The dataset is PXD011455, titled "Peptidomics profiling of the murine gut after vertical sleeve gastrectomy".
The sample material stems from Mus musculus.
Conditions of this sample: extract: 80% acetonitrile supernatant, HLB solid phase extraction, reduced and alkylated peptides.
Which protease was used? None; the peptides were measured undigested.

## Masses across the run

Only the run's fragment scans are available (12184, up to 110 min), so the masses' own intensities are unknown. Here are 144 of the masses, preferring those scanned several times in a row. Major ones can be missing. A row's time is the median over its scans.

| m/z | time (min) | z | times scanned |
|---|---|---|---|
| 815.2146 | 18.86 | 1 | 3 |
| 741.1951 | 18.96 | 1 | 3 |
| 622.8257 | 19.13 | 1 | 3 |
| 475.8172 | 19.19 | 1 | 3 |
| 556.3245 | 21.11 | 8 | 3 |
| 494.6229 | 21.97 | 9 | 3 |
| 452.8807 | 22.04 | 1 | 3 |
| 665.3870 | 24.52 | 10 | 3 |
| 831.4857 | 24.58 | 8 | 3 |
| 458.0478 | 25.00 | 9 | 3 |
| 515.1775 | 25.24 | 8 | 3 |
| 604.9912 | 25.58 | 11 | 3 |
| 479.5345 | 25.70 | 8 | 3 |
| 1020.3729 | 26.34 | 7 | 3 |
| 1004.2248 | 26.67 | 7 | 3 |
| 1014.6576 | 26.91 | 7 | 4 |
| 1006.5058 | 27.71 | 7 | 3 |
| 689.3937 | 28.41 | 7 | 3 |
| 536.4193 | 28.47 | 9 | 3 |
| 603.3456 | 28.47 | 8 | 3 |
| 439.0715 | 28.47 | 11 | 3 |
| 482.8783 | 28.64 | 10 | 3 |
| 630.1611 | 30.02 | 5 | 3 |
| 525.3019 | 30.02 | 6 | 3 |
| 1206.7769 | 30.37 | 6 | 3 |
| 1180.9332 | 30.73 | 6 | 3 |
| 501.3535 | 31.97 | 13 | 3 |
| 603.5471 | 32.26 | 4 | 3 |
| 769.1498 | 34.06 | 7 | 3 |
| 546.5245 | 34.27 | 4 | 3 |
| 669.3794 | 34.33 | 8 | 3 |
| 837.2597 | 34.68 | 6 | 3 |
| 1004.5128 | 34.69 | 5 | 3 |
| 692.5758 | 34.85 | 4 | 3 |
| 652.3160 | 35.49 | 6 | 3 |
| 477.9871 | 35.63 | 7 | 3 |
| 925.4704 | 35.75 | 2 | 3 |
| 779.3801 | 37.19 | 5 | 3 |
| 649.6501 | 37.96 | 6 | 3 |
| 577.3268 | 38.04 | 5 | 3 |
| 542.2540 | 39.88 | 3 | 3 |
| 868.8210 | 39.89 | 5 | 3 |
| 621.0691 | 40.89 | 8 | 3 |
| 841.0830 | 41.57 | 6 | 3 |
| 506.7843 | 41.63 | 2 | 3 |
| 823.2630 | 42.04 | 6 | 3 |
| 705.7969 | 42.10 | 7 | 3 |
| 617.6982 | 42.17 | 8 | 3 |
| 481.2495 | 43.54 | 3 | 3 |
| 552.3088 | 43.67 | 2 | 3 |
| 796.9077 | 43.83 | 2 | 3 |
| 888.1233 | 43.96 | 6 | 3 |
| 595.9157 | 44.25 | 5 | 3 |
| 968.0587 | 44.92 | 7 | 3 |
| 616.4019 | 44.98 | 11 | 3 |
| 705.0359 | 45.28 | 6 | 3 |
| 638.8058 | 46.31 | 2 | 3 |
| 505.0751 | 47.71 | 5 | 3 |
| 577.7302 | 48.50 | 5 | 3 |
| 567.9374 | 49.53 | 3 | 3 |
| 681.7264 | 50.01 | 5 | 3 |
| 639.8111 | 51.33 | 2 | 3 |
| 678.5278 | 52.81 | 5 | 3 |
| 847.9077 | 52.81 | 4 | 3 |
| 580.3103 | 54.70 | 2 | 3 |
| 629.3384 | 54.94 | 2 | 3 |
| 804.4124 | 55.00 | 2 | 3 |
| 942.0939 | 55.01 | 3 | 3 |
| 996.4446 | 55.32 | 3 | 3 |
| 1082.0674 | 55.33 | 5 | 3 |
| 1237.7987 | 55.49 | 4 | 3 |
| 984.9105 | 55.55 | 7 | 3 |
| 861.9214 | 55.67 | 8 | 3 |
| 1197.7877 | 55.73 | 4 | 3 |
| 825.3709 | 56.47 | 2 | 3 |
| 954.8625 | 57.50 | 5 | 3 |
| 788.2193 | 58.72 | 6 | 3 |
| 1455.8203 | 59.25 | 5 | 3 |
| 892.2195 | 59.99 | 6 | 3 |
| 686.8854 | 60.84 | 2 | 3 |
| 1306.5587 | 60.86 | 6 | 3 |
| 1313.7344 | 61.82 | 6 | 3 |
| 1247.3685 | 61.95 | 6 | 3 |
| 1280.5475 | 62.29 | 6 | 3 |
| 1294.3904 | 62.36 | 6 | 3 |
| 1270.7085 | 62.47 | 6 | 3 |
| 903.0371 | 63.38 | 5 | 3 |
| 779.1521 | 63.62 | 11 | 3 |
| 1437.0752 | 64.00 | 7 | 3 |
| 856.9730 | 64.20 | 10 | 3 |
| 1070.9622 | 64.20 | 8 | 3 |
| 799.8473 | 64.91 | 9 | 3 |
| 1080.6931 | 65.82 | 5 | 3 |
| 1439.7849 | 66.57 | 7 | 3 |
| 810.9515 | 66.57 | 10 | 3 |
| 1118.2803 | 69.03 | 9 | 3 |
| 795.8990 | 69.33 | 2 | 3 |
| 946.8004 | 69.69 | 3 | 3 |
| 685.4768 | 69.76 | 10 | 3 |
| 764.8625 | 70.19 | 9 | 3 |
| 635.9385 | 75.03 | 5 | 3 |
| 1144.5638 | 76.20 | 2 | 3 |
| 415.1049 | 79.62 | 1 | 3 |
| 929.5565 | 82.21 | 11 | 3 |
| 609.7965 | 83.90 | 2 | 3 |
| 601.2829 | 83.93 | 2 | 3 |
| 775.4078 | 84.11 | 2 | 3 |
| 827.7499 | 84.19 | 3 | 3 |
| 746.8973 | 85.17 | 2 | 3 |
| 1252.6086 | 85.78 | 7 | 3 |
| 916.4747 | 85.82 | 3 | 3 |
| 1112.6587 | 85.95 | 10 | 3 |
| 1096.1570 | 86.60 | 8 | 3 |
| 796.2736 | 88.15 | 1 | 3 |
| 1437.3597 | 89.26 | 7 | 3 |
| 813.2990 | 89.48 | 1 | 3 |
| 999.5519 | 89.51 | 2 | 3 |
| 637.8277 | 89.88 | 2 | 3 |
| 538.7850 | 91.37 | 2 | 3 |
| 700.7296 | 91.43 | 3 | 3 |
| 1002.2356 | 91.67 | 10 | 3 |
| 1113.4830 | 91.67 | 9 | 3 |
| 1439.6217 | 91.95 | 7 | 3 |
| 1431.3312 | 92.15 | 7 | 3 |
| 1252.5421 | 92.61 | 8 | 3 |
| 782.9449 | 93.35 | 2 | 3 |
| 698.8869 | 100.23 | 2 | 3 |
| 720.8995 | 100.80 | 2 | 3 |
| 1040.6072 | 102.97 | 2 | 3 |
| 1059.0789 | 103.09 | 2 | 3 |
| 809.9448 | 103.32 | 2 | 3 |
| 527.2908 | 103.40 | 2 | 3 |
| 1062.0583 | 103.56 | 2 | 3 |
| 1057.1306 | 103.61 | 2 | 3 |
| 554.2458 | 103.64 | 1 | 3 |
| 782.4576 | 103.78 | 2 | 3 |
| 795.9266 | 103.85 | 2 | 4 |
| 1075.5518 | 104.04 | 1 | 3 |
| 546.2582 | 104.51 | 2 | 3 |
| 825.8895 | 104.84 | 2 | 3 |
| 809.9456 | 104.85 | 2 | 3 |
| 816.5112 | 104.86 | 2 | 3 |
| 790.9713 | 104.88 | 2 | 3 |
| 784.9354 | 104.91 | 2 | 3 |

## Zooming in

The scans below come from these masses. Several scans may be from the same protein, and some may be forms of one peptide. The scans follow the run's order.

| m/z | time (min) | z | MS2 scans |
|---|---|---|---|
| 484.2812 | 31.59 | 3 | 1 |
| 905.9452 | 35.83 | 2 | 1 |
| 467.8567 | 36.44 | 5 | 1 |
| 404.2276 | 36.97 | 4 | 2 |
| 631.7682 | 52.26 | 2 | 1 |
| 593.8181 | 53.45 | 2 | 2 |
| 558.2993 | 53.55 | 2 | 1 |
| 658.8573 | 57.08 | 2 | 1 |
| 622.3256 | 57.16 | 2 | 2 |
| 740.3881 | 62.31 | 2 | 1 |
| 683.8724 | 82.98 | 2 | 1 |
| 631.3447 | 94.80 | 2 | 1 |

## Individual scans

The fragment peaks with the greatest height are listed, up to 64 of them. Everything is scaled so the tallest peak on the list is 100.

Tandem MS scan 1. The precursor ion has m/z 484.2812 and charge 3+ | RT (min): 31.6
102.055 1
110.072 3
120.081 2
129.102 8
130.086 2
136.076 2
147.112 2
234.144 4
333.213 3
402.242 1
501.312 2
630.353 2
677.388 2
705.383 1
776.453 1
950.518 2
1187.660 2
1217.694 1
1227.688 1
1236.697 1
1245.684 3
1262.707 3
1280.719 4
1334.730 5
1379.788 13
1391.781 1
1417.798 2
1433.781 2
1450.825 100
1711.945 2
Suggested sequence: VFRRYVEVGRVA (0.90)
From: Large ribosomal subunit protein eL14 (Rpl14, Q9CR57)
Annotated peaks: 402.24 (y4), 501.31 (y5), 630.35 (y6), 950.52 (b7), 1262.71 (b10), 1187.66 (y10-17), 1334.73 (y11-17), 705.38 (b5-17), 1245.68 (b10-17), 1450.83 (parent), 102.06 (imm. E), 120.08 (imm. F), 136.08 (imm. Y)

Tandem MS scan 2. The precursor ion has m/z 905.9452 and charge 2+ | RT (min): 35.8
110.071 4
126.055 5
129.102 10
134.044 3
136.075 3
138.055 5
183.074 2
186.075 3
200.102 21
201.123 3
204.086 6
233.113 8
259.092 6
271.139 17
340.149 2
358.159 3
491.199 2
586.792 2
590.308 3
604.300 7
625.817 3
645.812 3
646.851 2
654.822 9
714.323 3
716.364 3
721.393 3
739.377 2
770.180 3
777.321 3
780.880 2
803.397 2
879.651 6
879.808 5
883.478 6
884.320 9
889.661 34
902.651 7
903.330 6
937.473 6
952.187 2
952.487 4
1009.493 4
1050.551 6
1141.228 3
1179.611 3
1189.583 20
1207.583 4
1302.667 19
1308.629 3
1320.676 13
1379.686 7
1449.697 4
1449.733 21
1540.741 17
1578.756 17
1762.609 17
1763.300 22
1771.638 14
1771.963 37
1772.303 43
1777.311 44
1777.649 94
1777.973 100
Suggested sequence: AQAPPKGASGSGPTIEEVD (0.99)
From: Heat shock 70 kDa protein 1B (Hspa1b, P17879)
Annotated peaks: 134.04 (y1), 233.11 (y2), 491.20 (y4), 1540.74 (y16), 200.10 (b2), 271.14 (b3), 721.39 (b8), 952.49 (b11), 1009.49 (b12), 1207.58 (b14), 604.30 (b14^2), 1320.68 (b15), 1449.73 (b16), 1578.76 (b17), 183.07 (b2-17), 1189.58 (b14-18), 1302.67 (b15-18), 716.36 (b16-18^2), 780.88 (b17-18^2), 1179.61 (a14), 340.15 (int EEV-18), 358.16 (int EEV)

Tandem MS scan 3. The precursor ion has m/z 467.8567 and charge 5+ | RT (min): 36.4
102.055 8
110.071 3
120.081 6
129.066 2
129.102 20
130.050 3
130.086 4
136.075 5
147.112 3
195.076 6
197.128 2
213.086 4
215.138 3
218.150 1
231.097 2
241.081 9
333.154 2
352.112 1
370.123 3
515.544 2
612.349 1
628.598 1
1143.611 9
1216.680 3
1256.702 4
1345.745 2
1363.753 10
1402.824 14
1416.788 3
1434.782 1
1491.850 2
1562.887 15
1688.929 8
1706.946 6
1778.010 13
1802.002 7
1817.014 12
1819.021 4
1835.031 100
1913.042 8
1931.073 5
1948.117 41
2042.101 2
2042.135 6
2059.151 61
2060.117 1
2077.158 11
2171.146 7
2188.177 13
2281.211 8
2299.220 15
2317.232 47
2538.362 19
Suggested sequence: EEELGSKAKFAGRSFRNPLAK (0.99)
From: Alpha-enolase (Eno1, P17182)
Annotated peaks: 147.11 (y1), 218.15 (y2), 1216.68 (y11), 1363.75 (y12), 1491.85 (y13), 1562.89 (y14), 1778.01 (y16), 1835.03 (y17), 612.35 (y17^3), 1948.12 (y18), 2077.16 (y19), 129.10 (y1-18), 130.09 (y1-17), 1345.75 (y12-18), 1817.01 (y17-18), 1931.07 (y18-17), 2059.15 (y19-18), 2060.12 (y19-17), 2188.18 (y20-18), 241.08 (b2-18), 370.12 (b3-18), 102.06 (a1), 231.10 (a2), 129.07 (int AG), 120.08 (imm. F)

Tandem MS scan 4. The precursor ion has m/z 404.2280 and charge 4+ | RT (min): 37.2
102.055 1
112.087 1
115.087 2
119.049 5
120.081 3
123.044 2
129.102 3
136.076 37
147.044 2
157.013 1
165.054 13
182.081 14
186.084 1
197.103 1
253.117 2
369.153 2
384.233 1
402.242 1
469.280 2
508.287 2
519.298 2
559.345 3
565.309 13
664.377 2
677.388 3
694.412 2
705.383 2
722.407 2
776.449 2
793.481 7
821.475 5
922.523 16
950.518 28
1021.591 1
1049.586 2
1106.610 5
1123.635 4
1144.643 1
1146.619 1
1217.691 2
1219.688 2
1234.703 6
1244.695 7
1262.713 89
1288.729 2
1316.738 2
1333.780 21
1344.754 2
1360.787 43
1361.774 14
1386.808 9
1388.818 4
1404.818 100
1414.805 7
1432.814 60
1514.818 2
Relative to scan 1, this peptide measures about 163.06 Da heavier. The peaks in common include that scan's b7 and b10. Moved by the same mass: scan 1's y4 to 565.31 (y5 here), y5 to 664.38 (y6 here).
Suggested sequence: VFRRYVEVGRVAY (0.99)
From: Large ribosomal subunit protein eL14 (Rpl14, Q9CR57)
Annotated peaks: 182.08 (y1), 253.12 (y2), 508.29 (y4), 565.31 (y5), 664.38 (y6), 1514.82 (y12), 559.35 (b4), 722.41 (b5), 821.48 (b6), 950.52 (b7), 1049.59 (b8), 1106.61 (b9), 1262.71 (b10), 1361.77 (b11), 1432.81 (b12), 705.38 (b5-17), 1244.70 (b10-18), 1344.75 (b11-17), 1414.81 (b12-18), 694.41 (a5), 793.48 (a6), 922.52 (a7), 1021.59 (a8), 1333.78 (a11), 1404.82 (a12), 384.23 (int GRVA), 102.06 (imm. E), 112.09 (imm. R-17), 120.08 (imm. F), 136.08 (imm. Y)

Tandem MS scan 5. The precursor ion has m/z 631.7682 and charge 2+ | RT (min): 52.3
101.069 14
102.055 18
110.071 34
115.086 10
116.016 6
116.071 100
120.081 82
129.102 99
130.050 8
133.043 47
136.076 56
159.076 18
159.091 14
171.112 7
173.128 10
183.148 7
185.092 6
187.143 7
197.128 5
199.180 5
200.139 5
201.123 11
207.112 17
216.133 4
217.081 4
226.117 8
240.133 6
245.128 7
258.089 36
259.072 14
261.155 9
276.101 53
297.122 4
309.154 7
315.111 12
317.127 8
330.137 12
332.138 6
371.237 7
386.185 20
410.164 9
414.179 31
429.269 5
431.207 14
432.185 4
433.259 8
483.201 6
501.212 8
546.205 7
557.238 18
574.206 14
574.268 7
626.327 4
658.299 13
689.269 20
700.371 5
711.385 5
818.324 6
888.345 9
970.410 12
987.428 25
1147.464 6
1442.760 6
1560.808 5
Suggested sequence: SAGNPFPC[+57.0215]GVC[+57.0215]P (0.99)
From: Far upstream element-binding protein 2 (Khsrp, Q3U0V1)
Annotated peaks: 116.07 (y1), 276.10 (y2), 432.19 (y4), 689.27 (y6), 159.08 (b2), 330.14 (b4), 574.27 (b6), 987.43 (b10), 1147.46 (b11), 258.09 (y2-18), 414.18 (y4-18), 410.16 (b5-17), 557.24 (b6-17), 970.41 (b10-17), 315.11 (int PC[+57.0215]G), 317.13 (int C[+57.0215]GV), 574.21 (int PC[+57.0215]GVC[+57.0215]), 658.30 (int PFPC[+57.0215]GV), 120.08 (imm. F), 133.04 (imm. C(cam))

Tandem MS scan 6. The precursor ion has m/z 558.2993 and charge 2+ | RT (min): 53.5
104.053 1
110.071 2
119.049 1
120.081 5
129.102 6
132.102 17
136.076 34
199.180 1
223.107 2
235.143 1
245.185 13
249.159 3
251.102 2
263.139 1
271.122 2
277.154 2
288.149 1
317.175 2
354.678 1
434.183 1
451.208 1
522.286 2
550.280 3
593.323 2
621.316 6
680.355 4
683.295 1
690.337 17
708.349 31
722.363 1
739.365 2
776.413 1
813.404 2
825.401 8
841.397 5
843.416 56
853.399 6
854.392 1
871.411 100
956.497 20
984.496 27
Suggested sequence: MRYVASYLL (0.99)
From: Large ribosomal subunit protein P2 (Rplp2, P99027)
Annotated peaks: 132.10 (y1), 245.19 (y2), 288.15 (b2), 451.21 (b3), 550.28 (b4), 621.32 (b5), 708.35 (b6), 354.68 (b6^2), 871.41 (b7), 984.50 (b8), 271.12 (b2-17), 434.18 (b3-17), 690.34 (b6-18), 853.40 (b7-18), 854.39 (b7-17), 522.29 (a4), 593.32 (a5), 680.36 (a6), 843.42 (a7), 956.50 (a8), 223.11 (int SY-28), 235.14 (int YV-28), 249.16 (int YL-28), 251.10 (int SY), 263.14 (int YV), 277.15 (int YL), 104.05 (imm. M), 136.08 (imm. Y)

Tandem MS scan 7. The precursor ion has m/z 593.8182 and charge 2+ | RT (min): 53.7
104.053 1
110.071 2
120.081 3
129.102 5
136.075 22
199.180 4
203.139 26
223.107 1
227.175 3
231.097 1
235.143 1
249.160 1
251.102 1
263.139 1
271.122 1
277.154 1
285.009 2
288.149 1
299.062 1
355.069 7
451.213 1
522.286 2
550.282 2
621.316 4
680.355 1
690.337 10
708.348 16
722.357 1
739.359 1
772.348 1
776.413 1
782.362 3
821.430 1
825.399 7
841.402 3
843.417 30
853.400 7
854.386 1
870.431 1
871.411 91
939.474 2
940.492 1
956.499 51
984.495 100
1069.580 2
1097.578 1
Against scan 6, this peptide measures about 71.04 Da heavier. The peaks in common include that scan's b2, b3, b4, b5, b6, b7 and b8. Moved by the same mass: that scan's y1 to 203.14 (y2 here).
Suggested sequence: MRYVASYLLA (0.99)
From: Large ribosomal subunit protein P2 (Rplp2, P99027)
Annotated peaks: 203.14 (y2), 288.15 (b2), 451.21 (b3), 550.28 (b4), 621.32 (b5), 708.35 (b6), 871.41 (b7), 984.50 (b8), 1097.58 (b9), 271.12 (b2-17), 690.34 (b6-18), 853.40 (b7-18), 854.39 (b7-17), 522.29 (a4), 680.36 (a6), 843.42 (a7), 956.50 (a8), 1069.58 (a9), 199.18 (int LL-28), 223.11 (int SY-28), 227.18 (int LL), 235.14 (int YV-28), 249.16 (int YL-28), 251.10 (int SY), 263.14 (int YV), 277.15 (int YL), 104.05 (imm. M), 136.08 (imm. Y)

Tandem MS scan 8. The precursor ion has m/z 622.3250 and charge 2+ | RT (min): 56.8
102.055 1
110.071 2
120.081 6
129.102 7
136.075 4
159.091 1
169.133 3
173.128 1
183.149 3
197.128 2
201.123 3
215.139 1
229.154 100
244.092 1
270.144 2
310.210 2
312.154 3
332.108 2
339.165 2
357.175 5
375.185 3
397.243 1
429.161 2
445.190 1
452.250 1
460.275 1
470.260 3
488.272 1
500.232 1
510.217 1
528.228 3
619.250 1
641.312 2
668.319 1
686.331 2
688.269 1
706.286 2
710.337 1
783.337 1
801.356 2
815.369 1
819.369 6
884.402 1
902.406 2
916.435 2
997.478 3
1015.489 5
Suggested sequence: ISSSISEDPVPI (0.99)
From: VIP peptides (Vip, P32648)
Annotated peaks: 229.15 (y2), 201.12 (b2), 375.19 (b4), 488.27 (b5), 819.37 (b8), 1015.49 (b10), 310.21 (y3-18), 270.14 (b3-18), 357.18 (b4-18), 470.26 (b5-18), 686.33 (b7-18), 801.36 (b8-18), 997.48 (b10-18), 173.13 (a2), 460.28 (a5), 169.13 (int PV-28), 197.13 (int PV), 312.15 (int DPV), 332.11 (int SED), 429.16 (int SEDP), 445.19 (int ISED), 102.06 (imm. E)

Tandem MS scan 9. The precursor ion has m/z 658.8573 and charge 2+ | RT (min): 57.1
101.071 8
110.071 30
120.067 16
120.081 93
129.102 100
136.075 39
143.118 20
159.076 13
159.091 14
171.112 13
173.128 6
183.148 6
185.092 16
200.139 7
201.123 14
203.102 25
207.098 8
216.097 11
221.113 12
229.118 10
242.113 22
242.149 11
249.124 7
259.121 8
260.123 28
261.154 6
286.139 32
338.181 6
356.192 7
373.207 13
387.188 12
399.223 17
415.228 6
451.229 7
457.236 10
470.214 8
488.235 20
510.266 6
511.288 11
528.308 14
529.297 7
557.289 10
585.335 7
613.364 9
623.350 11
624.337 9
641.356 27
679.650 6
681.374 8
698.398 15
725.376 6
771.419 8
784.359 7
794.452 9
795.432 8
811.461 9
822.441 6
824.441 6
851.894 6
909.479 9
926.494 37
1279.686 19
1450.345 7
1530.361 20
Suggested sequence: [+42.0106]-AKNTAIGIDLGTT (0.99)
From: Heat shock 70 kDa protein 1B (Hspa1b, P17879) (or a close relative)
Annotated peaks: 120.07 (y1), 221.11 (y2), 242.15 (b2), 356.19 (b3), 457.24 (b4), 641.36 (b6), 811.46 (b8), 926.49 (b9), 203.10 (y2-18), 260.12 (y3-18), 373.21 (y4-18), 488.24 (y5-18), 771.42 (y8-18), 338.18 (b3-18), 510.27 (b5-18), 623.35 (b6-18), 624.34 (b6-17), 794.45 (b8-17), 909.48 (b9-17), 511.29 (b10-18^2), 613.36 (a6), 286.14 (int GID), 387.19 (int DLGT), 399.22 (int IGID), 415.23 (int KNTA)

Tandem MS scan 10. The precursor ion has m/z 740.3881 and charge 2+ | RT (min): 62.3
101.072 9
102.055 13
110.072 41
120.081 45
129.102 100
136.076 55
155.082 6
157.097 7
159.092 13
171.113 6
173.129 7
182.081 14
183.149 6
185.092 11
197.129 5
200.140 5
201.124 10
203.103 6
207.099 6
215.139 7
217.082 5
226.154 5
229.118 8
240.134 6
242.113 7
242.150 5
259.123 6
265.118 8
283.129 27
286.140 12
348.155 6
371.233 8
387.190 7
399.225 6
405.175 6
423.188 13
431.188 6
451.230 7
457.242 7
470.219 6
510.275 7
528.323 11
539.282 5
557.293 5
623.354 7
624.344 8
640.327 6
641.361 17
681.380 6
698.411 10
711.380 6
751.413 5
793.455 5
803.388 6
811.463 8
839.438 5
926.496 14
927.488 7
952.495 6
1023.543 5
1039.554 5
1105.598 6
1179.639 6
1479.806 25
Compared with scan 9, the neutral mass is about 163.06 Da heavier. Recurring here: that scan's b2, b4, b6, b8 and b9. Shifted by that mass: scan 9's y1 to 283.13 (y2 here).
Suggested sequence: [+42.0106]-AKNTAIGIDLGTTY (0.99)
From: Heat shock 70 kDa protein 1B (Hspa1b, P17879) (or a close relative)
Annotated peaks: 182.08 (y1), 283.13 (y2), 952.50 (y9), 1023.54 (y10), 242.15 (b2), 457.24 (b4), 641.36 (b6), 811.46 (b8), 926.50 (b9), 265.12 (y2-18), 423.19 (y4-18), 510.28 (b5-18), 623.35 (b6-18), 624.34 (b6-17), 793.46 (b8-18), 1179.64 (b12-18), 286.14 (int GID), 387.19 (int DLGT), 399.23 (int IGID), 136.08 (imm. Y)

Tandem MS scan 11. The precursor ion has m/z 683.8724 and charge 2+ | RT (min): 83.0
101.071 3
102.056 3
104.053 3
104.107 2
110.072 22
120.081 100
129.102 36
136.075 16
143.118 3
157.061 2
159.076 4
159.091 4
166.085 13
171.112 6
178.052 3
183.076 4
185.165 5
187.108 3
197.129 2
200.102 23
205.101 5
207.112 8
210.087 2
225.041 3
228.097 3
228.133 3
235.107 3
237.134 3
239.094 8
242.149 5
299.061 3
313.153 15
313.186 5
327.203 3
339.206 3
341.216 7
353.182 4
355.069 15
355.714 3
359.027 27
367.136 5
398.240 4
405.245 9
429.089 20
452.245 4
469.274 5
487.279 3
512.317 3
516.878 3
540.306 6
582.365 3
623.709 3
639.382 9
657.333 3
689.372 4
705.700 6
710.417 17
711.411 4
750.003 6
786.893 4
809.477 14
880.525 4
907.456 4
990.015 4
Suggested sequence: AQLGAVVAVASSFF (0.95)
From: Erlin-2 (Erlin2, Q8BFZ9)
Annotated peaks: 166.09 (y1), 313.15 (y2), 657.33 (y6), 200.10 (b2), 313.19 (b3), 540.31 (b6), 639.38 (b7), 710.42 (b8), 809.48 (b9), 880.53 (b10), 183.08 (b2-17), 353.18 (b4-17), 512.32 (a6), 143.12 (int LG-28), 159.08 (int AS), 171.11 (int LG), 207.11 (int SF-28), 228.13 (int GAV), 235.11 (int SF), 242.15 (int QL), 327.20 (int GAVV), 341.22 (int LGAV), 101.07 (imm. Q), 120.08 (imm. F)

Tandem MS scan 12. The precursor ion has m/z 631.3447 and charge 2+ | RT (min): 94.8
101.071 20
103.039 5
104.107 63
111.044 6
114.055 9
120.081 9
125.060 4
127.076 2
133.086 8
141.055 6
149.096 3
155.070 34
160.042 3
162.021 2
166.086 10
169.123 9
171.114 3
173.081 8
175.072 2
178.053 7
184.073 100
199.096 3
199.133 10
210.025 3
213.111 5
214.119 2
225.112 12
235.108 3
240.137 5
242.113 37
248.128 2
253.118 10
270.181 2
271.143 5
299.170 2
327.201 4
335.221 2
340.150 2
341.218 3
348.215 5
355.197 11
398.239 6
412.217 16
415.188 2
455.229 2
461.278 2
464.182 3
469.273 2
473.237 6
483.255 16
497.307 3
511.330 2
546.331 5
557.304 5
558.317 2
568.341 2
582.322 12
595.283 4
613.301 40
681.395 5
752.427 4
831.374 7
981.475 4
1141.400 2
Suggested sequence: [+42.0106]-AQLGAVVAVASSF (0.99)
From: Erlin-2 (Erlin2, Q8BFZ9)
Annotated peaks: 166.09 (y1), 253.12 (y2), 340.15 (y3), 114.06 (b1), 242.11 (b2), 355.20 (b3), 412.22 (b4), 483.26 (b5), 582.32 (b6), 681.40 (b7), 752.43 (b8), 235.11 (y2-18), 214.12 (a2), 327.20 (a3), 270.18 (int AVV), 299.17 (int QLG), 341.22 (int LGAV), 101.07 (imm. Q), 120.08 (imm. F)

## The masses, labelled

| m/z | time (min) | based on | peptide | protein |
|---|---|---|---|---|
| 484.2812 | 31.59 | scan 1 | VFRRYVEVGRVA | Rpl14 |
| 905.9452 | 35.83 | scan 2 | AQAPPKGASGSGPTIEEVD | Hspa1b |
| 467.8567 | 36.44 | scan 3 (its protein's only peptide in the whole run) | EEELGSKAKFAGRSFRNPLAK | Eno1 (rests on one peptide) |
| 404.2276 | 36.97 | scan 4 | VFRRYVEVGRVAY | Rpl14 |
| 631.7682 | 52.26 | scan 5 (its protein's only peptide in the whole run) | SAGNPFPC[+57.0215]GVC[+57.0215]P | Khsrp (rests on one peptide) |
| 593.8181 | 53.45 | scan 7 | MRYVASYLLA | Rplp2 |
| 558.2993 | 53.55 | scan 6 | MRYVASYLL | Rplp2 |
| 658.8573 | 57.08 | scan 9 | [+42.0106]-AKNTAIGIDLGTT | Hspa1b (or a close relative) |
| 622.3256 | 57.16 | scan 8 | ISSSISEDPVPI | Vip |
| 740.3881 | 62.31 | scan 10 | [+42.0106]-AKNTAIGIDLGTTY | Hspa1b (or a close relative) |
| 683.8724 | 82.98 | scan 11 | AQLGAVVAVASSFF | Erlin2 |
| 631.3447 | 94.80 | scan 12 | [+42.0106]-AQLGAVVAVASSF | Erlin2 |

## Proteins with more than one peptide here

- Scans 1 and 4: 2 peptides of Large ribosomal subunit protein eL14 (Rpl14, Q9CR57). These scans cover residues 2-14 of its 217 residues.
- Scans 2, 9 and 10: 3 peptides of Heat shock 70 kDa protein 1B (Hspa1b, P17879). These scans cover residues 2-15 and 624-642 of its 642 residues. 2 of the peptides could also come from a close relative.
- Scans 6 and 7: 2 peptides of Large ribosomal subunit protein P2 (Rplp2, P99027). These scans cover residues 1-10 of its 115 residues.
- Scans 11 and 12: 2 peptides of Erlin-2 (Erlin2, Q8BFZ9). These scans cover residues 2-15 of its 340 residues.